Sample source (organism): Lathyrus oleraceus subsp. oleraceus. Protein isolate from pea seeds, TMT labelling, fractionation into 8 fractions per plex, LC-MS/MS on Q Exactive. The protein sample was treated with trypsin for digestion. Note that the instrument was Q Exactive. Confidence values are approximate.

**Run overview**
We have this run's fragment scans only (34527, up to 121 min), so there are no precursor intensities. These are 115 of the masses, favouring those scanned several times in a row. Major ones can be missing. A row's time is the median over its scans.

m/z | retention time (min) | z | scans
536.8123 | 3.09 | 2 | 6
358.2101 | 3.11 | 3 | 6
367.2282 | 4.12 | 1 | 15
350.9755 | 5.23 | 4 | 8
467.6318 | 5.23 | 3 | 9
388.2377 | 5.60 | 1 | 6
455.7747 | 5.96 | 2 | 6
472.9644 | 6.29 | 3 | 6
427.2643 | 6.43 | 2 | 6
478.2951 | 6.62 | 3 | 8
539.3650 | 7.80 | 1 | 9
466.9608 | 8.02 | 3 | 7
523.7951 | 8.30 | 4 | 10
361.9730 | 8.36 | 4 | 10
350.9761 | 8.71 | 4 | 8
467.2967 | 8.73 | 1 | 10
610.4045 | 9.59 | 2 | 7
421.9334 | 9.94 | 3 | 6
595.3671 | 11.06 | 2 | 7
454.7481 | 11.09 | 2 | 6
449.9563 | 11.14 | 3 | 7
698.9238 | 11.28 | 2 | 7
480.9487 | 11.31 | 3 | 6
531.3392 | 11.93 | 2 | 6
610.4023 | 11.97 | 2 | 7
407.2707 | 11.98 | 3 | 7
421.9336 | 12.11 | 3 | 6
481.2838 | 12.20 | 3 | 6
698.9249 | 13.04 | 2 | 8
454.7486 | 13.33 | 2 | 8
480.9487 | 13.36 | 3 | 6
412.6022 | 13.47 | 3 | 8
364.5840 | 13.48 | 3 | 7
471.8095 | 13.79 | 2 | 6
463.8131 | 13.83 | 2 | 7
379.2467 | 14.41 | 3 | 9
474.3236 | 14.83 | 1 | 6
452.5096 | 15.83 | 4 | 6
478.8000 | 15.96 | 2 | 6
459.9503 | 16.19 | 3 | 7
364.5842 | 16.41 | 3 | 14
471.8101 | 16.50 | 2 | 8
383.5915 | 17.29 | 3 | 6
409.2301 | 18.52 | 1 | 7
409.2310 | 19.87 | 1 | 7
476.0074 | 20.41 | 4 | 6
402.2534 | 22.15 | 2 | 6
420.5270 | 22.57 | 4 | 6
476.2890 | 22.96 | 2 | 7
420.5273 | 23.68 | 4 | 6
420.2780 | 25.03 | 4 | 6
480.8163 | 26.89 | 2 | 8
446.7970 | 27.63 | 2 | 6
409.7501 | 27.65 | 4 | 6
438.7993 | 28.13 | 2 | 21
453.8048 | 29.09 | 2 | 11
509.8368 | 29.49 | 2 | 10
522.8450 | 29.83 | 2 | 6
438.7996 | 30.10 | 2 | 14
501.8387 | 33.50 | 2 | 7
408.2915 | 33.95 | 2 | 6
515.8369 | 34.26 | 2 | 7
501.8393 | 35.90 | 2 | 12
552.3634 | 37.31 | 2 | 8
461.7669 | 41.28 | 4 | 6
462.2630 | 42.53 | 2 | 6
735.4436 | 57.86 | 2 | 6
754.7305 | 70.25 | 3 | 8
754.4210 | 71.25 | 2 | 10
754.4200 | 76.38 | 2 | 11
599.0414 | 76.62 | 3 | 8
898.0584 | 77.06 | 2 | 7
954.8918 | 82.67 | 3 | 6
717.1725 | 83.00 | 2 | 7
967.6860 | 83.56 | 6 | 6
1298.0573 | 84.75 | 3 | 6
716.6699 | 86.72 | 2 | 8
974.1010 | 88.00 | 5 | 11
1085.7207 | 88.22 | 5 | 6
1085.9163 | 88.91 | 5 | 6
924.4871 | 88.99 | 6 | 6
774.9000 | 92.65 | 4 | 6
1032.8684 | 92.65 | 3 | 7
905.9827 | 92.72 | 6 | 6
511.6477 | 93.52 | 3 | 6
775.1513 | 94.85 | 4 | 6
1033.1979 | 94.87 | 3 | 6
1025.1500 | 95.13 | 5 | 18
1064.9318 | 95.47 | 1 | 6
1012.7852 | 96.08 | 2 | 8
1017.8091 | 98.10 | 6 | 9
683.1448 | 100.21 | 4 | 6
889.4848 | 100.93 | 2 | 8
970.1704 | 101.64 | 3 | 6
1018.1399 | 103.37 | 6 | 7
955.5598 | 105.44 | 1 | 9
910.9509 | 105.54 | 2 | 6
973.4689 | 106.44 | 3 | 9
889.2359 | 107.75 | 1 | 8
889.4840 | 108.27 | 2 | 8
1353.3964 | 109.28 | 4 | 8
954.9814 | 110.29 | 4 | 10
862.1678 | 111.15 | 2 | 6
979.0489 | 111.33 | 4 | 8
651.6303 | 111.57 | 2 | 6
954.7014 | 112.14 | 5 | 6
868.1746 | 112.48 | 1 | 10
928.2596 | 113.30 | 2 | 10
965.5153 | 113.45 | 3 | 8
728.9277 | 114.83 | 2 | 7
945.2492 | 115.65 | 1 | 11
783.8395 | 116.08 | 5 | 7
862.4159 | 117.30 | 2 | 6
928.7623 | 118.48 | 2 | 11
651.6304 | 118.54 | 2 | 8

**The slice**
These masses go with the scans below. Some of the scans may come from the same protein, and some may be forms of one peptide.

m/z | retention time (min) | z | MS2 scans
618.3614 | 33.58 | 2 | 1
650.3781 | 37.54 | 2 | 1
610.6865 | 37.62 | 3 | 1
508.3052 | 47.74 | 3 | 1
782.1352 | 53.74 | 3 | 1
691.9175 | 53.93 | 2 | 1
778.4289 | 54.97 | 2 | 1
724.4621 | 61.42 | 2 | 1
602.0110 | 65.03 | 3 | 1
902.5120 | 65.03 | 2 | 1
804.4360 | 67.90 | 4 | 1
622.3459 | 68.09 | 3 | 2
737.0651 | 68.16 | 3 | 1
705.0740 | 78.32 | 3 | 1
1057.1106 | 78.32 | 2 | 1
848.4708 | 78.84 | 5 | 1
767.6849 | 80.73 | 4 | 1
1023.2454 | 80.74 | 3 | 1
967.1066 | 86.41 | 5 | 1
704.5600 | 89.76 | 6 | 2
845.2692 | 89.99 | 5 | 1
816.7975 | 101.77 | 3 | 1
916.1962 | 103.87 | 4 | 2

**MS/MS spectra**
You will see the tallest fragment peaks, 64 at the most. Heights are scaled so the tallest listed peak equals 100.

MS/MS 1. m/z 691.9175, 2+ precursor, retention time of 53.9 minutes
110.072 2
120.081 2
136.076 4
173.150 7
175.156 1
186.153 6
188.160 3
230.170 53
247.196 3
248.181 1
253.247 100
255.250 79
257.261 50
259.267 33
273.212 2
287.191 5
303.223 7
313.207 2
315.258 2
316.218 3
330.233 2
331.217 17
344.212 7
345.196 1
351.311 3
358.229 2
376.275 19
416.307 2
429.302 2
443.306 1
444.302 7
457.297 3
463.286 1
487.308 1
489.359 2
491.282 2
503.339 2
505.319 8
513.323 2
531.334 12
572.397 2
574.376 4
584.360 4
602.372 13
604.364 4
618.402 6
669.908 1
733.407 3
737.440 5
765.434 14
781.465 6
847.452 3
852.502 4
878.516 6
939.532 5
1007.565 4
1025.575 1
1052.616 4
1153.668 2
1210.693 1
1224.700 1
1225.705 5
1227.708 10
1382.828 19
Peaks accounted for: 136.076 (immonium Y); 230.170 (whole tag); 303.223 (a1); 331.217 (b1); 376.275 (y1); 416.307 (a2); 444.302 (b2); 487.308 (y2-H2O); 503.339 (a3); 505.319 (y2); 513.323 (b3-H2O); 531.334 (b3); 574.376 (a4); 584.360 (b4-H2O); 602.372 (b4); 618.402 (y3); 737.440 (a5); 765.434 (b5); 781.465 (y4); 852.502 (y5); 878.516 (b6); 939.532 (y6); 1007.565 (b7); 1052.616 (y7); 1382.828 (precursor)
Possible sequences:
1) (tmt)-TLSAYLEK(tmt) (99%)
Protein: 6-phosphogluconate dehydrogenase, decarboxylating (KIW84_035858, A0A9D4Y793)

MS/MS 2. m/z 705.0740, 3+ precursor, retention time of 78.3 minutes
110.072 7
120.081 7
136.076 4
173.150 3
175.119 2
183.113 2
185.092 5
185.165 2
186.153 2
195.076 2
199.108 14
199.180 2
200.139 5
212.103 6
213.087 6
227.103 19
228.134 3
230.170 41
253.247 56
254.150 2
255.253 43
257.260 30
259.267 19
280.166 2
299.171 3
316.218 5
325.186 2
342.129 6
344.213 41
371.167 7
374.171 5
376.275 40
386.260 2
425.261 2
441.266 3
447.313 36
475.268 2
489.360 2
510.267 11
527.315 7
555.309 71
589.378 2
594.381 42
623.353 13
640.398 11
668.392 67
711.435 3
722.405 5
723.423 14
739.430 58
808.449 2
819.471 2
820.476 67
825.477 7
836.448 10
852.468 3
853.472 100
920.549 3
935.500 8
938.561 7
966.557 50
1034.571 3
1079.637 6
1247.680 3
Peaks accounted for: 120.081 (immonium F); 185.092 (DP-CO internal); 199.108 (PE-CO internal); 200.139 (NL-CO internal); 212.103 (PN internal); 213.087 (DP internal); 227.103 (PE internal); 228.134 (NL internal); 230.170 (whole tag); 299.171 (NLA internal); 316.218 (a1); 325.186 (PNL internal); 342.129 (DPE internal); 344.213 (b1); 374.171 (PEF internal); 376.275 (y1); 441.266 (b2); 447.313 (y2); 510.267 (PNLAN internal); 527.315 (a3); 555.309 (b3); 594.381 (y3); 623.353 (PNLANL internal); 640.398 (a4); 668.392 (b4); 711.435 (a5); 722.405 (b5-NH3); 723.423 (y4); 739.430 (b5); 820.476 (y5); 825.477 (a6); 836.448 (b6-NH3); 853.472 (b6); 935.500 (y6); 938.561 (a7); 966.557 (b7); 1034.571 (y7); 1079.637 (b8)
Possible sequences:
1) (tmt)-NPNLANLLVDPEFAK(tmt) (99%)
Protein: 6-phosphogluconate dehydrogenase, decarboxylating (KIW84_035858, A0A9D4Y793)

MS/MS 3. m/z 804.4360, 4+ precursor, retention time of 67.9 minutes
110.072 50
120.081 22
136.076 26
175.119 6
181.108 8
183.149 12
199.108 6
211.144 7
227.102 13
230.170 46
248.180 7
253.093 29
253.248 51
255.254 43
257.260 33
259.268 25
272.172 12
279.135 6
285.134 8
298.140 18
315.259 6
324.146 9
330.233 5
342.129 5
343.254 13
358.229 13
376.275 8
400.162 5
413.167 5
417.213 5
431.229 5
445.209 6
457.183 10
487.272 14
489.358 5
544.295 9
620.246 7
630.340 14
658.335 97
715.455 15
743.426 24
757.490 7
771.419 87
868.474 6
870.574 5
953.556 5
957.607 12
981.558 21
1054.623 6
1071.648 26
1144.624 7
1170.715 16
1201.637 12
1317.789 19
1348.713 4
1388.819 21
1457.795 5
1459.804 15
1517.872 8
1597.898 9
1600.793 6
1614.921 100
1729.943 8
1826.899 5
Peaks accounted for: 110.072 (immonium H); 120.081 (immonium F); 136.076 (immonium Y); 175.119 (y1); 183.149 (LP-CO internal); 199.108 (PE-CO internal); 211.144 (LP internal); 227.102 (PE internal); 230.170 (whole tag); 253.093 (HD internal); 272.172 (y2); 285.134 (FH internal); 298.140 (PEA internal); 330.233 (a1); 342.129 (DPE internal); 358.229 (b1); 400.162 (FHD internal); 413.167 (DPEA internal); 431.229 (PLYG internal); 445.209 (PEAF internal); 457.183 (GFHD internal); 487.272 (b2); 544.295 (b3); 630.340 (a4); 658.335 (b4); 743.426 (a5); 757.490 (y4); 771.419 (b5); 868.474 (b6); 870.574 (y5); 957.607 (y6); 981.558 (b7); 1054.623 (y7-NH3); 1071.648 (y7); 1144.624 (b8); 1170.715 (y8); 1201.637 (b9); 1317.789 (y9); 1348.713 (b10); 1388.819 (y10); 1517.872 (y11); 1597.898 (y12-NH3); 1600.793 (b12); 1614.921 (y12); 1729.943 (y13); 1826.899 (b14)
Possible sequences:
1) (tmt)-QEGNLPLYGFHDPEAFVNSIQK(tmt)PR (99%)
Protein: 6-phosphogluconate dehydrogenase, decarboxylating (KIW84_035858, A0A9D4Y793)

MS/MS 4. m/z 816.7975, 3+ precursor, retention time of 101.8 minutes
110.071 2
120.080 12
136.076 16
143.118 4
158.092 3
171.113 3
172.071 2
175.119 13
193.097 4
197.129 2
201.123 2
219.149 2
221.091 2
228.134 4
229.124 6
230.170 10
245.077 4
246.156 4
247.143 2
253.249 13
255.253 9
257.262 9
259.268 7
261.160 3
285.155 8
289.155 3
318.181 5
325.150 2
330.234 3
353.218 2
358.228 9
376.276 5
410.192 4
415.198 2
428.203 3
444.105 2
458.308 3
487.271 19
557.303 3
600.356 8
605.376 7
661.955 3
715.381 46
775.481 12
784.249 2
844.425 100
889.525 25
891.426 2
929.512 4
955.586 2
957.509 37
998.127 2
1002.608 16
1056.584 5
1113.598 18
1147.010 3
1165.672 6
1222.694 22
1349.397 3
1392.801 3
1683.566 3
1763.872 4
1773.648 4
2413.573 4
Peaks accounted for: 120.080 (immonium F); 136.076 (immonium Y); 143.118 (GI-CO internal); 158.092 (y1-NH3); 171.113 (GI internal); 172.071 (NG internal); 175.119 (y1); 193.097 (GY-CO internal); 219.149 (FV-CO internal); 221.091 (GY internal); 228.134 (LN internal); 230.170 (whole tag); 245.077 (DE internal); 246.156 (y2); 247.143 (FV internal); 261.160 (LF internal); 285.155 (LNG internal); 318.181 (GLF internal); 330.234 (a1); 358.228 (b1); 458.308 (y4); 487.271 (b2); 600.356 (b3); 605.376 (y5); 715.381 (b4); 775.481 (y7); 844.425 (b5); 889.525 (y8); 929.512 (a6); 957.509 (b6); 1002.608 (y9); 1056.584 (b7); 1113.598 (b8); 1165.672 (y10); 1222.694 (y11); 1392.801 (y13)
Possible sequences:
1) (tmt)-QEIDEIVGIGYLNGLFVLAR (99%)
Protein: ATP citrate synthase (KIW84_014433, A0A9D5BMQ5)

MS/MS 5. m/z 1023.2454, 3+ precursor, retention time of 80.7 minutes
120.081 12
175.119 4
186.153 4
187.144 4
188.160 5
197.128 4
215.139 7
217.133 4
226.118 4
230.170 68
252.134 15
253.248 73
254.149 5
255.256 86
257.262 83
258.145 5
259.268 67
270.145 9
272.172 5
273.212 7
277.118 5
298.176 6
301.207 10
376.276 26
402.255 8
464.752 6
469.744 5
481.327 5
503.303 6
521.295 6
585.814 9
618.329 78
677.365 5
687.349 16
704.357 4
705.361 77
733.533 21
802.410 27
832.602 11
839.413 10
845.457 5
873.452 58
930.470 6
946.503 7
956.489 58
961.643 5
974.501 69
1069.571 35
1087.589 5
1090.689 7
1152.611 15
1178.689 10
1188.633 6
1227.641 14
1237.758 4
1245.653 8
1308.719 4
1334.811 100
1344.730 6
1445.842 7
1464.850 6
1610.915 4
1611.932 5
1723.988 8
Peaks accounted for: 120.081 (immonium F); 187.144 (TL-CO internal); 197.128 (TL-H2O internal); 215.139 (TL internal); 230.170 (whole tag); 252.134 (PAT-H2O internal); 258.145 (TGV internal); 270.145 (PAT internal); 273.212 (a1); 277.118 (FE internal); 301.207 (b1); 376.276 (y1); 402.255 (b2); 481.327 (y4 2+); 503.303 (b3); 618.329 (b4); 677.365 (a5); 687.349 (b5-H2O); 705.361 (b5); 733.533 (y2); 802.410 (b6); 832.602 (y3); 845.457 (a7); 873.452 (b7); 946.503 (a8); 956.489 (b8-H2O); 961.643 (y4); 974.501 (b8); 1069.571 (b9-H2O); 1087.589 (b9); 1090.689 (y5); 1188.633 (b10); 1227.641 (b11-H2O); 1237.758 (y6); 1245.653 (b11); 1334.811 (y7); 1344.730 (b12); 1445.842 (y8-H2O); 1610.915 (y9); 1611.932 (y9 isotope)
Possible sequences:
1) (tmt)-ATTDSPATLTGVIFEPFEEVK(tmt)K(tmt) (99%)
Protein: Ferritin (KIW84_076769, A0A9D4W0Q4)

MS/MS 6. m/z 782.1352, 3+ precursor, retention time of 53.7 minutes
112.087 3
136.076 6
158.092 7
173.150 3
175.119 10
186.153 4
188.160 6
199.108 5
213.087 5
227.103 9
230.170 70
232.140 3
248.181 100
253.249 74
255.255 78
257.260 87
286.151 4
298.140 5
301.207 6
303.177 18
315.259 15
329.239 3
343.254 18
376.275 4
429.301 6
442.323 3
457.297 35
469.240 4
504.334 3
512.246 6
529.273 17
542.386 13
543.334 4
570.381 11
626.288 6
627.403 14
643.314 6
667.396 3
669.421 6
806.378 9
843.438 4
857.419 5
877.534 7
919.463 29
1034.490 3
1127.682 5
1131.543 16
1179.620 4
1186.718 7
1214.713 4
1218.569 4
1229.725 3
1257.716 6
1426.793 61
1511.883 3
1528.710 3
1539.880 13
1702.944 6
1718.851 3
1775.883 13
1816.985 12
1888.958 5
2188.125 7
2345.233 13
Peaks accounted for: 136.076 (immonium Y); 230.170 (whole tag); 301.207 (b1); 376.275 (y1); 504.334 (y2); 543.334 (b3); 667.396 (y3); 843.438 (b6); 877.534 (y5); 1229.725 (a8); 1257.716 (b8)
Possible sequences:
1) (tmt)-AIEANDGK(tmt)PLPLYQK(tmt) (90%)
Protein: Uncharacterized protein (KIW84_071829, A0A9D4ZU85)

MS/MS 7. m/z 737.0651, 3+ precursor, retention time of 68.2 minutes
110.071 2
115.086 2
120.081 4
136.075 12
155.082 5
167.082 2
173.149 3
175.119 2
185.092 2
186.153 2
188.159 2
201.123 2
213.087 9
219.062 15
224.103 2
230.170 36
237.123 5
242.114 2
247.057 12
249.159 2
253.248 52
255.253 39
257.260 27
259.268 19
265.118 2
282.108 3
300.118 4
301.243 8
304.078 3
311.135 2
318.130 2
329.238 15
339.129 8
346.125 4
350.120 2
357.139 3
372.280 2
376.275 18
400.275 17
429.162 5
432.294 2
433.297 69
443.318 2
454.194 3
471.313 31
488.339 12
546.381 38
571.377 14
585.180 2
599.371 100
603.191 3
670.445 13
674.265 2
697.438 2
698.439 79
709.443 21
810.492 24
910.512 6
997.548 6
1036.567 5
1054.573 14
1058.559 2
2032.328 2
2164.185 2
Peaks accounted for: 136.075 (immonium Y); 155.082 (GP internal); 185.092 (PD-CO internal); 201.123 (VT internal); 213.087 (PD internal); 219.062 (PC[+45.9877]-CO internal); 224.103 (SGP-H2O internal); 230.170 (whole tag); 237.123 (TY-CO internal); 242.114 (SGP internal); 247.057 (PC[+45.9877] internal); 265.118 (TY internal); 282.108 (PDS-H2O internal); 300.118 (PDS internal); 301.243 (a1); 304.078 (GPC[+45.9877] internal); 329.238 (b1); 346.125 (PC[+45.9877]V internal); 350.120 (C[+45.9877]VT internal); 357.139 (PDSG internal); 372.280 (a2); 376.275 (y1); 400.275 (b2); 433.297 (y2); 443.318 (a3); 454.194 (PDSGP internal); 471.313 (b3); 546.381 (y3); 571.377 (a4); 599.371 (b4); 603.191 (PDSGPC[+45.9877] internal); 670.445 (a5); 698.439 (b5); 709.443 (y4); 810.492 (y5); 910.512 (b7); 997.548 (b8); 1036.567 (b9-H2O); 1054.573 (b9); 1058.559 (y7)
Possible sequences:
1) [+229.1629]-VAAQVPDSGPC[+45.9877]VTYIGK[+229.1629] (90%)
Protein: 6-phosphogluconate dehydrogenase, decarboxylating (KIW84_035858, A0A9D4Y793)

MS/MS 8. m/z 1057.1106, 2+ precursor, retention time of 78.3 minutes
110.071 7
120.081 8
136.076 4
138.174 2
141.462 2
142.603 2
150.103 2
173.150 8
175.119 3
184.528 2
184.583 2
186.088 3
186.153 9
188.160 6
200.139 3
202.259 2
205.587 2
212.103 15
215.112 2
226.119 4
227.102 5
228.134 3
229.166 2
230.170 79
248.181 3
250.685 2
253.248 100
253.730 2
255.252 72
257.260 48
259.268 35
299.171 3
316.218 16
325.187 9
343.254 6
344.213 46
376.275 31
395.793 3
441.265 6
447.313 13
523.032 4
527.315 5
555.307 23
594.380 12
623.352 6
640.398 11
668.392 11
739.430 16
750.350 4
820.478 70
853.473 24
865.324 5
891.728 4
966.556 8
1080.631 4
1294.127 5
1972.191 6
Same neutral mass as scan 2, at another charge and at about the same time. Shared peaks include that scan's b4, b5, b6, b7, y1, y2, y3 and y5.
Peaks accounted for: 120.081 (immonium F); 230.170 (whole tag); 299.171 (NLA internal); 316.218 (a1); 325.187 (PNL internal); 344.213 (b1); 376.275 (y1); 441.265 (b2); 447.313 (y2); 527.315 (a3); 555.307 (b3); 594.380 (y3); 623.352 (PNLANL internal); 640.398 (a4); 668.392 (b4); 739.430 (b5); 820.478 (y5); 853.473 (b6); 966.556 (b7)
Possible sequences:
1) (tmt)-NPNLANLLVDPEFAK(tmt) (99%)
Protein: 6-phosphogluconate dehydrogenase, decarboxylating (KIW84_035858, A0A9D4Y793)

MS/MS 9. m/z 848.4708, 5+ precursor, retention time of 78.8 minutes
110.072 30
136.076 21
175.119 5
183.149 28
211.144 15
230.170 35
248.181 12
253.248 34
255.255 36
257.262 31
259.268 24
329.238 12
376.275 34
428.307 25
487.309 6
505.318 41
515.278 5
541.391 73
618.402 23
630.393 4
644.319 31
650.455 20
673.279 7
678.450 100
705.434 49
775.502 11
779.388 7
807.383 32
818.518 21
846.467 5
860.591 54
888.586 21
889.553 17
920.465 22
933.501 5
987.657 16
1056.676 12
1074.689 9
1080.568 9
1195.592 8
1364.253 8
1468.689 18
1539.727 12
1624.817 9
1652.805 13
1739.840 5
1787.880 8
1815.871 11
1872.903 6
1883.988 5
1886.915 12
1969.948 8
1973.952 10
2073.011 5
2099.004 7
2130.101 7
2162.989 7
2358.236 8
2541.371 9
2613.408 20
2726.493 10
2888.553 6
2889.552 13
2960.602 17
Peaks accounted for: 110.072 (immonium H); 136.076 (immonium Y); 183.149 (PI-CO internal); 211.144 (PI internal); 230.170 (whole tag); 329.238 (b1); 376.275 (y1); 428.307 (b2); 487.309 (y2-H2O); 505.318 (y2); 541.391 (b3); 618.402 (y3); 650.455 (a4); 673.279 (PPSEFD internal); 678.450 (b4); 705.434 (y4); 775.502 (b5); 818.518 (y5); 860.591 (a6); 888.586 (b6); 889.553 (y6); 933.501 (b15-H2O 2+); 987.657 (b7); 1056.676 (b8-H2O); 1074.689 (b8); 2613.408 (b20); 2726.493 (b21); 2889.552 (b22); 2960.602 (b23)
Possible sequences:
1) (tmt)-VVLHPIVSPPSEFDHEK(tmt)GDALYAM(ox)ELALSLEK(tmt) (99%)
Protein: Ferritin (KIW84_076769, A0A9D4W0Q4)

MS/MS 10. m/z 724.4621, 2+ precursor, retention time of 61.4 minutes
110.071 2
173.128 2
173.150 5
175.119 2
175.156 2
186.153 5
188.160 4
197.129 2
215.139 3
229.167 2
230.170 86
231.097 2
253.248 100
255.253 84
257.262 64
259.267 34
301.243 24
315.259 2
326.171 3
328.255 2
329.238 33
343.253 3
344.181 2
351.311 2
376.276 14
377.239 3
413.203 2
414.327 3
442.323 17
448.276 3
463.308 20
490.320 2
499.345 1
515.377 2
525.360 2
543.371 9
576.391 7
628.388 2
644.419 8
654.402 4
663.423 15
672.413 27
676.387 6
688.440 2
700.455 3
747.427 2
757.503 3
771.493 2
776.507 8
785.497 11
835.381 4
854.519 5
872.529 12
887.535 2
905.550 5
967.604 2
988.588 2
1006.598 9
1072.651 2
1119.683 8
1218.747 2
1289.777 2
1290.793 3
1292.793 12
Peaks accounted for: 230.170 (whole tag); 301.243 (a1); 326.171 (LTE-H2O internal); 329.238 (b1); 344.181 (LTE internal); 376.276 (y1); 414.327 (a2); 442.323 (b2); 463.308 (y2); 515.377 (a3); 525.360 (b3-H2O); 543.371 (b3); 576.391 (y3); 644.419 (a4); 654.402 (b4-H2O); 663.423 (y4); 672.413 (b4); 757.503 (a5); 776.507 (y5); 785.497 (b5); 854.519 (b6-H2O); 872.529 (b6); 887.535 (y6-H2O); 905.550 (y6); 967.604 (b7-H2O); 988.588 (y7-H2O); 1006.598 (y7); 1072.651 (b8); 1119.683 (y8)
Possible sequences:
1) (tmt)-VLTEISISK(tmt) (99%)
Protein: 5,10-methylenetetrahydrofolate dehydrogenase-5,10-methenyltetrahydrofolate cyclohydrolase (Q9ZTV0)

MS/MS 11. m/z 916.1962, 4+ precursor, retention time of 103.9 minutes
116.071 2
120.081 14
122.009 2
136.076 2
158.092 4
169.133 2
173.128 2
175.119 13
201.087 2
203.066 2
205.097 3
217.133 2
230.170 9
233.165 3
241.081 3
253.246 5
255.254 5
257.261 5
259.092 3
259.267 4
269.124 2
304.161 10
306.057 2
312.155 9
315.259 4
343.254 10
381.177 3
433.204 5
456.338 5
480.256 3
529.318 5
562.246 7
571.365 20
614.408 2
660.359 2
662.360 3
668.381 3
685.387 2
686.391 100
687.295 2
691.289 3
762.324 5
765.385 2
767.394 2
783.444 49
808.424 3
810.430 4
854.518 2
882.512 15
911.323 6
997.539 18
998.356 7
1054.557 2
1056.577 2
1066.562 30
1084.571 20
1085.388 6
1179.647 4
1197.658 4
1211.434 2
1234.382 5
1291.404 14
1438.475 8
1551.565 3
Peaks accounted for: no assignments
Possible sequences: no peptide assigned

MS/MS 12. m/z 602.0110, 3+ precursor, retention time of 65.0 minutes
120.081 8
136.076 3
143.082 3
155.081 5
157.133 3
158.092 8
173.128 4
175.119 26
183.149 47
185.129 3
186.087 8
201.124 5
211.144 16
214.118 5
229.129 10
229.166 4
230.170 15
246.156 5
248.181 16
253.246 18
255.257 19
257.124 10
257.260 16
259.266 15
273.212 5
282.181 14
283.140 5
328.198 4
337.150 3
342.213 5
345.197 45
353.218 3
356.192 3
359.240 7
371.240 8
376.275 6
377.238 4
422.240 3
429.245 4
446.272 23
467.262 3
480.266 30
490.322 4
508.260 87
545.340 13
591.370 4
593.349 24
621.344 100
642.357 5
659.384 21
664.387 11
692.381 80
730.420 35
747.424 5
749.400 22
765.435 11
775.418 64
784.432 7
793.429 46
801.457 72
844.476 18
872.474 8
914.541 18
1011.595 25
Peaks accounted for: 136.076 (immonium Y); 143.082 (AA internal); 157.133 (LA-CO internal); 158.092 (y1-NH3); 173.128 (SL-CO internal); 175.119 (y1); 183.149 (PI-CO internal); 185.129 (LA internal); 186.087 (AN internal); 201.124 (SL internal); 211.144 (PI internal); 214.118 (NV internal); 229.129 (y2-NH3); 230.170 (whole tag); 246.156 (y2); 257.124 (AAN internal); 282.181 (PIA internal); 342.213 (y3-NH3); 345.197 (b1); 353.218 (PIAA internal); 356.192 (AANV internal); 359.240 (y3); 429.245 (y4-NH3); 446.272 (y4); 467.262 (PIAAN internal); 480.266 (a2); 508.260 (b2); 545.340 (y5); 593.349 (a3); 621.344 (b3); 642.357 (y6-NH3); 659.384 (y6); 664.387 (a4); 692.381 (b4); 730.420 (y7); 765.435 (a5); 775.418 (b5-H2O); 784.432 (y8-NH3); 793.429 (b5); 801.457 (y8); 872.474 (b6-H2O); 914.541 (y9); 1011.595 (y10)
Possible sequences:
1) (tmt)-DYLATPIAANVSLAR (99%)
Protein: Ferritin (KIW84_076769, A0A9D4W0Q4)

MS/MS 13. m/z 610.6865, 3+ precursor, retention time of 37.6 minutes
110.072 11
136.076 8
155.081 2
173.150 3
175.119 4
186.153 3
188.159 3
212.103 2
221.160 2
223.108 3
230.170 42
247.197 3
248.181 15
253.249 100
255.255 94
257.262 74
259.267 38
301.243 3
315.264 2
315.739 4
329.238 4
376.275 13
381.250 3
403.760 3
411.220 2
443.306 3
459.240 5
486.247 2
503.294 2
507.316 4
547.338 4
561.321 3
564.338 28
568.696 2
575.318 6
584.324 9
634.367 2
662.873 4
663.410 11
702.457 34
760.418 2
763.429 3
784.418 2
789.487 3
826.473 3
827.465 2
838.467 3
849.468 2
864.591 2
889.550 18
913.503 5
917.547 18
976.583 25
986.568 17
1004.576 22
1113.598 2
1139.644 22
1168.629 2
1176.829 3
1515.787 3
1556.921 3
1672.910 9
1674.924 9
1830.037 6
Peaks accounted for: 136.076 (immonium Y); 230.170 (whole tag); 376.275 (y1); 507.316 (y2); 564.338 (y3); 575.318 (b6-H2O 2+); 584.324 (b6 2+); 663.410 (y4); 702.457 (b2); 789.487 (b3); 826.473 (y5); 889.550 (a4); 913.503 (y6); 917.547 (b4); 976.583 (a5); 986.568 (b5-H2O); 1004.576 (b5); 1830.037 (precursor)
Possible sequences:
1) (tmt)-K(tmt)DSQSYVGMK(tmt) (99%)
Protein: 5,10-methylenetetrahydrofolate dehydrogenase-5,10-methenyltetrahydrofolate cyclohydrolase (Q9ZTV0)

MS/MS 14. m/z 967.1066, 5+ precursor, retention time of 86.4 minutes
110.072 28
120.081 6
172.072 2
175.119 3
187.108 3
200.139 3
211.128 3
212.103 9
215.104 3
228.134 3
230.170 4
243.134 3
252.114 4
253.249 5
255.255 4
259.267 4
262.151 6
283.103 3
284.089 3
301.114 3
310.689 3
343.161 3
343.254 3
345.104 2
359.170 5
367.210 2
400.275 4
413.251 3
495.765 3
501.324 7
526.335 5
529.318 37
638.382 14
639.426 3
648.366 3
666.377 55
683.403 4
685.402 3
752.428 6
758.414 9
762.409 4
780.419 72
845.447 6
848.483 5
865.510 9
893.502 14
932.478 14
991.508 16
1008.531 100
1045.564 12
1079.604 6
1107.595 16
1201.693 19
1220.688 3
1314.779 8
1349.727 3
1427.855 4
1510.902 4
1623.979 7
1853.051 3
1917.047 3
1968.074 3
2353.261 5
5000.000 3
Peaks accounted for: no assignments
Possible sequences: unassigned

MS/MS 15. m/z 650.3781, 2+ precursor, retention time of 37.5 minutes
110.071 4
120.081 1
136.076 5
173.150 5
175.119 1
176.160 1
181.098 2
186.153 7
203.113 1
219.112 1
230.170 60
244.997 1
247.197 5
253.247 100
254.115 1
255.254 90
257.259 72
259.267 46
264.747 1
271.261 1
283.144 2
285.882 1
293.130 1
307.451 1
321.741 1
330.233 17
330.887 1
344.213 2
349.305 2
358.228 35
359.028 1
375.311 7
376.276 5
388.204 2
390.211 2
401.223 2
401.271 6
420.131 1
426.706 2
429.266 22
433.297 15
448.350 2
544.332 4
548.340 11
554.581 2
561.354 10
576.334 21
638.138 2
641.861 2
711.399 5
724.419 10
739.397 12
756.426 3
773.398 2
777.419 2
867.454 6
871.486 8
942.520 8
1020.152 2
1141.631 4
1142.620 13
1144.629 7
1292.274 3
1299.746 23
Peaks accounted for: 120.081 (immonium F); 136.076 (immonium Y); 230.170 (whole tag); 330.233 (a1); 358.228 (b1); 376.276 (y1); 401.271 (a2); 429.266 (b2); 433.297 (y2); 544.332 (y3-NH3); 548.340 (a3); 561.354 (y3); 576.334 (b3); 641.861 (precursor-NH3 2+); 711.399 (a4); 724.419 (y4); 739.397 (b4); 867.454 (b5); 871.486 (y5); 942.520 (y6); 1299.746 (precursor)
Possible sequences:
1) (tmt)-QAFYQGK(tmt) (99%)
Protein: NAD(P)H dehydrogenase (quinone) (KIW84_021896, A0A9D4YAC3)

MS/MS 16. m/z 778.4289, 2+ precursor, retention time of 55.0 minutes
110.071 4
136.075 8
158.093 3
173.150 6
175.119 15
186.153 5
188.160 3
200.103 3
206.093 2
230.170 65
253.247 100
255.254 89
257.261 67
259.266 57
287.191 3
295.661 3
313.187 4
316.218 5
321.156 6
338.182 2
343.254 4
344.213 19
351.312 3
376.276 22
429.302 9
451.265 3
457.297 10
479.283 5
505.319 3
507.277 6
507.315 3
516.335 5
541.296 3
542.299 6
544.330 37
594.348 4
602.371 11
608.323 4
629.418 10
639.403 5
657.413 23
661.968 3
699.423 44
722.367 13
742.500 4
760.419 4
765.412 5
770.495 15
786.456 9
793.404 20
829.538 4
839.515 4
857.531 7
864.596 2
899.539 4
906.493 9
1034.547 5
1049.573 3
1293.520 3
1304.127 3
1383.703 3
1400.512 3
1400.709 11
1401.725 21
Peaks accounted for: 136.075 (immonium Y); 158.093 (y1-NH3); 175.119 (y1); 230.170 (whole tag); 316.218 (a1); 321.156 (y2-NH3); 338.182 (y2); 344.213 (b1); 451.265 (y3); 479.283 (a2); 507.277 (b2); 608.323 (b3); 722.367 (b4); 765.412 (a5); 793.404 (b5); 906.493 (b6); 1034.547 (b7); 1049.573 (y9)
Possible sequences:
1) (tmt)-NYTNAIQALYR (90%)
Protein: Uncharacterized protein (KIW84_071829, A0A9D4ZU85)
Looks chimeric with: (tmt)-GGLSIISPPEK(tmt), charge 2, m/z 778.48; its peaks: 376.276 (y1); 457.297 (b3); 505.319 (y2); 544.330 (b4); 602.371 (y3); 657.413 (b5); 699.423 (y4); 770.495 (b6); 786.456 (y5); 857.531 (b7); 899.539 (y6)

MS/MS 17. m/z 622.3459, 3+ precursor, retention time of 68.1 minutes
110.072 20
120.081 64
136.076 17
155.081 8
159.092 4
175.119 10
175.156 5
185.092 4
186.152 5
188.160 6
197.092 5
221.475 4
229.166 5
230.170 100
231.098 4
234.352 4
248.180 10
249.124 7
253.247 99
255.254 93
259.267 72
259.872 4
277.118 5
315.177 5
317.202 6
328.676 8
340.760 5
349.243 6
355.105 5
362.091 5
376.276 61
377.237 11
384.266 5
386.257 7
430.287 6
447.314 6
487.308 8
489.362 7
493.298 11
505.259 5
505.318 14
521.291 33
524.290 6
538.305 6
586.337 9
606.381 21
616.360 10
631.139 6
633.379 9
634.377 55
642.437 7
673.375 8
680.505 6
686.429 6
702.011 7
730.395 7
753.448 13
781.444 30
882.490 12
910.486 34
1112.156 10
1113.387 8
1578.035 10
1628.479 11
Peaks accounted for: no assignments
Possible sequences: unidentified

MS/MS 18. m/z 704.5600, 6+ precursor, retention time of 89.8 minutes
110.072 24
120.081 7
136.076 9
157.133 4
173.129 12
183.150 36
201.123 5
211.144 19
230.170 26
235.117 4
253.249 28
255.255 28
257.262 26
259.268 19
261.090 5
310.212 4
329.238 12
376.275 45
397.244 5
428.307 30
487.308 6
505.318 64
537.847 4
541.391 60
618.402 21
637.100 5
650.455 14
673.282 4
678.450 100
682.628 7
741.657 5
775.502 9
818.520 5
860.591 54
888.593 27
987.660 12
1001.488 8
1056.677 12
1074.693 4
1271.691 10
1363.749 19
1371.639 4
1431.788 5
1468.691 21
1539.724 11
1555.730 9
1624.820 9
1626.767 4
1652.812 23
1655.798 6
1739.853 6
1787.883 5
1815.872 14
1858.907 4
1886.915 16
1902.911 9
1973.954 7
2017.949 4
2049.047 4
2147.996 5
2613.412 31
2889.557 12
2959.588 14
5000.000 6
Against scan 9, this peptide measures about 16.00 Da lighter. Recurring here: scan 9's b7, b8, b20, b22, y1, y2, y3 and y5.
Peaks accounted for: 110.072 (immonium H); 120.081 (immonium F); 136.076 (immonium Y); 173.129 (LS-CO internal); 183.150 (PI-CO internal); 201.123 (LS internal); 211.144 (PI internal); 230.170 (whole tag); 235.117 (HP internal); 261.090 (ME internal); 310.212 (PIV internal); 329.238 (b1); 376.275 (y1); 397.244 (PIVS internal); 428.307 (b2); 487.308 (y2-H2O); 505.318 (y2); 537.847 (b8 2+); 541.391 (b3); 618.402 (y3); 650.455 (a4); 673.282 (PPSEFD internal); 678.450 (b4); 775.502 (b5); 818.520 (y5); 860.591 (a6); 888.593 (b6); 987.660 (b7); 1056.677 (b8-H2O); 1074.693 (b8); 1271.691 (b19 2+); 1363.749 (b21 2+); 2613.412 (b20); 2889.557 (b22)
Possible sequences:
1) (tmt)-VVLHPIVSPPSEFDHEK(tmt)GDALYAMELALSLEK(tmt) (99%)
Protein: Ferritin (KIW84_076769, A0A9D4W0Q4)

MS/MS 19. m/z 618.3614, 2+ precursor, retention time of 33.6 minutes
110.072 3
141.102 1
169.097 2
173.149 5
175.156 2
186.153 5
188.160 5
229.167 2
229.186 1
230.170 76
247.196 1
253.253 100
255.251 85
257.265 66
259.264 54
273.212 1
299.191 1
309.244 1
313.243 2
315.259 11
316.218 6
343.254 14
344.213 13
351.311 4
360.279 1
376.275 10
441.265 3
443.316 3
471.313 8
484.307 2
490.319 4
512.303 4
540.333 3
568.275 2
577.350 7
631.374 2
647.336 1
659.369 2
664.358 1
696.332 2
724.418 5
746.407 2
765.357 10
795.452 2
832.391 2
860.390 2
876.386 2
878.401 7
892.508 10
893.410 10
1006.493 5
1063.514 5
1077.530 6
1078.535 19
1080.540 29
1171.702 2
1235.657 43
Peaks accounted for: no assignments
Possible sequences: no reliable match

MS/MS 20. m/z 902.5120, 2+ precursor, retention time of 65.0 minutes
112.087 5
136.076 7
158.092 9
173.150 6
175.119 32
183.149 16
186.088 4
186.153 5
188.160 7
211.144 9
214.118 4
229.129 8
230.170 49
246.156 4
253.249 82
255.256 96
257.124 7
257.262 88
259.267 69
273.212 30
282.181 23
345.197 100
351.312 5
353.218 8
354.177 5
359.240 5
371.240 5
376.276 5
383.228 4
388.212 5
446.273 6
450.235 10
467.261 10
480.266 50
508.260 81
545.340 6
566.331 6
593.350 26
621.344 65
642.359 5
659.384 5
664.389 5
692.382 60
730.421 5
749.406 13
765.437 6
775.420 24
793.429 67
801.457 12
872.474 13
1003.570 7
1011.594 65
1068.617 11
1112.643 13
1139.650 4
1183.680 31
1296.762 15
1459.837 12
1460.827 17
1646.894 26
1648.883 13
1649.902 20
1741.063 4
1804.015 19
The same neutral mass as scan 12, in a different charge state and at about the same time. The peaks in common include scan 12's y2, y3, y4, y5, y6, y7, y8 and y10.
Peaks accounted for: 112.087 (immonium R-NH3); 136.076 (immonium Y); 158.092 (y1-NH3); 175.119 (y1); 183.149 (PI-CO internal); 186.088 (AN internal); 211.144 (PI internal); 214.118 (NV internal); 229.129 (y2-NH3); 230.170 (whole tag); 246.156 (y2); 257.124 (AAN internal); 282.181 (PIA internal); 345.197 (b1); 353.218 (PIAA internal); 359.240 (y3); 383.228 (LATP internal); 446.273 (y4); 467.261 (PIAAN internal); 480.266 (a2); 508.260 (b2); 545.340 (y5); 566.331 (PIAANV internal); 593.350 (a3); 621.344 (b3); 642.359 (y6-NH3); 659.384 (y6); 664.389 (a4); 692.382 (b4); 730.421 (y7); 765.437 (a5); 775.420 (b5-H2O); 793.429 (b5); 801.457 (y8); 872.474 (b6-H2O); 1003.570 (b7); 1011.594 (y10); 1112.643 (y11); 1183.680 (y12); 1296.762 (y13); 1459.837 (y14); 1460.827 (y14 isotope); 1804.015 (precursor)
Possible sequences:
1) (tmt)-DYLATPIAANVSLAR (99%)
Protein: Ferritin (KIW84_076769, A0A9D4W0Q4)

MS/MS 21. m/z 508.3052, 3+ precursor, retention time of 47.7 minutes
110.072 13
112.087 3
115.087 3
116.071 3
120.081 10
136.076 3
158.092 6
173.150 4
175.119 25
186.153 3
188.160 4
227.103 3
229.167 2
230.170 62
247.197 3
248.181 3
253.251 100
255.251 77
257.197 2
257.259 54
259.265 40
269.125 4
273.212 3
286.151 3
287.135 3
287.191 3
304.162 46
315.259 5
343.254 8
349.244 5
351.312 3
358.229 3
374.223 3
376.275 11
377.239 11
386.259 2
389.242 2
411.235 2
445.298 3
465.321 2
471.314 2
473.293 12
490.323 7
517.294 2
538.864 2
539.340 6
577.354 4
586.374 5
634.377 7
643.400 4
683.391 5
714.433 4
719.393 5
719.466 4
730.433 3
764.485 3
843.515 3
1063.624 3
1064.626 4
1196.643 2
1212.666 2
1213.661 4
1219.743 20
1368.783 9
Peaks accounted for: 112.087 (immonium R-NH3); 120.081 (immonium F); 158.092 (y1-NH3); 175.119 (y1); 230.170 (whole tag); 286.151 (y2-H2O); 287.135 (y2-NH3); 304.162 (y2); 349.244 (a1); 377.239 (b1); 490.323 (b2); 517.294 (y7 2+); 577.354 (b3); 586.374 (LK(tmt)D internal); 634.377 (b4); 643.400 (GLK(tmt)D internal); 1219.743 (b7)
Possible sequences:
1) (tmt)-FLSGLK(tmt)DER (99%)
Protein: 6-phosphogluconate dehydrogenase, decarboxylating (KIW84_035858, A0A9D4Y793)

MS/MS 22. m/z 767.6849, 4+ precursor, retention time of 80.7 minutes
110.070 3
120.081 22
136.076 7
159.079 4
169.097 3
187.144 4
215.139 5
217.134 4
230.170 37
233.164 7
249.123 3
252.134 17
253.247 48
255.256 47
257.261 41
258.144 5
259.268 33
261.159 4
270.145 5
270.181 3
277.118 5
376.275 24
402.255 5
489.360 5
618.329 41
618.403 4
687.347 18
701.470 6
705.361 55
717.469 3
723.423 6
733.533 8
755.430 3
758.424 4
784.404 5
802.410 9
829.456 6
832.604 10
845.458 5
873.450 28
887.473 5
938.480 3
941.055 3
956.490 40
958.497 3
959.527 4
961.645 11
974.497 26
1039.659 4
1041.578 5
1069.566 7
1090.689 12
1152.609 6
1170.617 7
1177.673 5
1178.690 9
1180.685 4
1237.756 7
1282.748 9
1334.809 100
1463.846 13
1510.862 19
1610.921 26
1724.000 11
The same neutral mass as scan 5, in a different charge state and at about the same time. The peaks in common include scan 5's y1, y2, y3, y4, y5, y6, y7 and y9.
Peaks accounted for: 120.081 (immonium F); 169.097 (PA internal); 187.144 (TL-CO internal); 215.139 (TL internal); 230.170 (whole tag); 233.164 (IF-CO internal); 249.123 (FE-CO internal); 252.134 (PAT-H2O internal); 258.144 (TGV internal); 261.159 (IF internal); 270.145 (PAT internal); 270.181 (GVI internal); 277.118 (FE internal); 376.275 (y1); 402.255 (b2); 618.329 (b4); 687.347 (b5-H2O); 705.361 (b5); 723.423 (y8-H2O 2+); 733.533 (y2); 784.404 (b6-H2O); 802.410 (b6); 832.604 (y3); 845.458 (a7); 873.450 (b7); 956.490 (b8-H2O); 961.645 (y4); 974.497 (b8); 1069.566 (b9-H2O); 1090.689 (y5); 1170.617 (b10-H2O); 1237.756 (y6); 1334.809 (y7); 1463.846 (y8); 1610.921 (y9); 1724.000 (y10)
Possible sequences:
1) (tmt)-ATTDSPATLTGVIFEPFEEVK(tmt)K(tmt) (99%)
Protein: Ferritin (KIW84_076769, A0A9D4W0Q4)

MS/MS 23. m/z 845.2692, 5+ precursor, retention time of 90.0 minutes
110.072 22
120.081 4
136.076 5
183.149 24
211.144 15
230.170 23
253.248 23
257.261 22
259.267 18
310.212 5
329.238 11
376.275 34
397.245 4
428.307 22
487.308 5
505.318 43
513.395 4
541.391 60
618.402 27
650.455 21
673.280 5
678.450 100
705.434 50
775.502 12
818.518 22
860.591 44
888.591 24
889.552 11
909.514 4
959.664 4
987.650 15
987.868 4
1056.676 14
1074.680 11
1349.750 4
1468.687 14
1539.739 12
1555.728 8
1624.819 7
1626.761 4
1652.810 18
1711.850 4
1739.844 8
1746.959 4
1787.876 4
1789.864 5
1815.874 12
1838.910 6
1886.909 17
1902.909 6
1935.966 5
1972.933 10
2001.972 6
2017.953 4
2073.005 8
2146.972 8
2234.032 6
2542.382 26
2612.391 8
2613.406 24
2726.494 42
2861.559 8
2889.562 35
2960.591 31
Same neutral mass as scan 18, at another charge and at about the same time. Shared peaks include that scan's b7, b8, b20, b22, y1, y2, y3 and y5.
Peaks accounted for: 110.072 (immonium H); 120.081 (immonium F); 136.076 (immonium Y); 183.149 (PI-CO internal); 211.144 (PI internal); 230.170 (whole tag); 310.212 (PIV internal); 329.238 (b1); 376.275 (y1); 397.245 (PIVS internal); 428.307 (b2); 487.308 (y2-H2O); 505.318 (y2); 513.395 (a3); 541.391 (b3); 618.402 (y3); 650.455 (a4); 673.280 (PPSEFD internal); 678.450 (b4); 705.434 (y4); 775.502 (b5); 818.518 (y5); 860.591 (a6); 888.591 (b6); 889.552 (y6); 959.664 (a7); 987.650 (b7); 1056.676 (b8-H2O); 1074.680 (b8); 1746.959 (b14); 2542.382 (b19); 2613.406 (b20); 2726.494 (b21); 2861.559 (a22); 2889.562 (b22); 2960.591 (b23)
Possible sequences:
1) (tmt)-VVLHPIVSPPSEFDHEK(tmt)GDALYAMELALSLEK(tmt) (99%)
Protein: Ferritin (KIW84_076769, A0A9D4W0Q4)

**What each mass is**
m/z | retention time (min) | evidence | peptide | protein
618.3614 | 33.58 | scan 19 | unknown | -
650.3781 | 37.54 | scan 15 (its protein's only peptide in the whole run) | (tmt)-QAFYQGK(tmt) | NAD(P)H dehydrogenase (quinone) (A0A9D4YAC3) (rests on one peptide)
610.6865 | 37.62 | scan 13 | (tmt)-K(tmt)DSQSYVGMK(tmt) | 5,10-methylenetetrahydrofolate dehydrogenase-5,10-methenyltetrahydrofolate cyclohydrolase (Q9ZTV0)
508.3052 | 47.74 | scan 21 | (tmt)-FLSGLK(tmt)DER | 6-phosphogluconate dehydrogenase, decarboxylating (A0A9D4Y793)
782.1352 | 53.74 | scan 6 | (tmt)-AIEANDGK(tmt)PLPLYQK(tmt) | Uncharacterized protein (A0A9D4ZU85)
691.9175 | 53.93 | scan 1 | (tmt)-TLSAYLEK(tmt) | 6-phosphogluconate dehydrogenase, decarboxylating (A0A9D4Y793)
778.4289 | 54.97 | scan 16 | (tmt)-NYTNAIQALYR | Uncharacterized protein (A0A9D4ZU85)
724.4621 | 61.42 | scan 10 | (tmt)-VLTEISISK(tmt) | 5,10-methylenetetrahydrofolate dehydrogenase-5,10-methenyltetrahydrofolate cyclohydrolase (Q9ZTV0)
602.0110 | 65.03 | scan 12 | (tmt)-DYLATPIAANVSLAR | Ferritin (A0A9D4W0Q4)
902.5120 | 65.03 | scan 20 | (tmt)-DYLATPIAANVSLAR | Ferritin (A0A9D4W0Q4)
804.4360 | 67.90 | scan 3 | (tmt)-QEGNLPLYGFHDPEAFVNSIQK(tmt)PR | 6-phosphogluconate dehydrogenase, decarboxylating (A0A9D4Y793)
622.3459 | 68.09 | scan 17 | unknown | -
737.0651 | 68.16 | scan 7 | [+229.1629]-VAAQVPDSGPC[+45.9877]VTYIGK[+229.1629] | 6-phosphogluconate dehydrogenase, decarboxylating (A0A9D4Y793)
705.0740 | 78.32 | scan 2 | (tmt)-NPNLANLLVDPEFAK(tmt) | 6-phosphogluconate dehydrogenase, decarboxylating (A0A9D4Y793)
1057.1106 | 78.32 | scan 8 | (tmt)-NPNLANLLVDPEFAK(tmt) | 6-phosphogluconate dehydrogenase, decarboxylating (A0A9D4Y793)
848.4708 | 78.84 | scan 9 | (tmt)-VVLHPIVSPPSEFDHEK(tmt)GDALYAM(ox)ELALSLEK(tmt) | Ferritin (A0A9D4W0Q4)
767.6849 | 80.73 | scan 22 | (tmt)-ATTDSPATLTGVIFEPFEEVK(tmt)K(tmt) | Ferritin (A0A9D4W0Q4)
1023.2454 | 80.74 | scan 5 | (tmt)-ATTDSPATLTGVIFEPFEEVK(tmt)K(tmt) | Ferritin (A0A9D4W0Q4)
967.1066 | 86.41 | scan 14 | unknown | -
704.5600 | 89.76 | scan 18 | (tmt)-VVLHPIVSPPSEFDHEK(tmt)GDALYAMELALSLEK(tmt) | Ferritin (A0A9D4W0Q4)
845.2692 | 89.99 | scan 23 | (tmt)-VVLHPIVSPPSEFDHEK(tmt)GDALYAMELALSLEK(tmt) | Ferritin (A0A9D4W0Q4)
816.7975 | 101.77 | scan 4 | (tmt)-QEIDEIVGIGYLNGLFVLAR | ATP citrate synthase (A0A9D5BMQ5)
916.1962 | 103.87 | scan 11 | unknown | -

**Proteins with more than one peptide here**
- Scans 1, 2, 3, 7, 8 and 21: 5 peptides of 6-phosphogluconate dehydrogenase, decarboxylating (KIW84_035858, A0A9D4Y793). These scans cover residues 50-73, 91-98, 164-180, 294-302 and 392-406 of its 486 residues.
- Scans 5, 9, 12, 18, 20, 22 and 23: 3 peptides of Ferritin (KIW84_076769, A0A9D4W0Q4). These scans cover residues 46-82 and 153-184 of its 250 residues.
- Scans 6 and 16: 2 peptides of Uncharacterized protein (KIW84_071829, A0A9D4ZU85). These scans cover residues 98-112 and 150-160 of its 302 residues.
- Scans 10 and 13: 2 peptides of 5,10-methylenetetrahydrofolate dehydrogenase-5,10-methenyltetrahydrofolate cyclohydrolase (Q9ZTV0). These scans cover residues 44-53 and 109-117 of its 294 residues.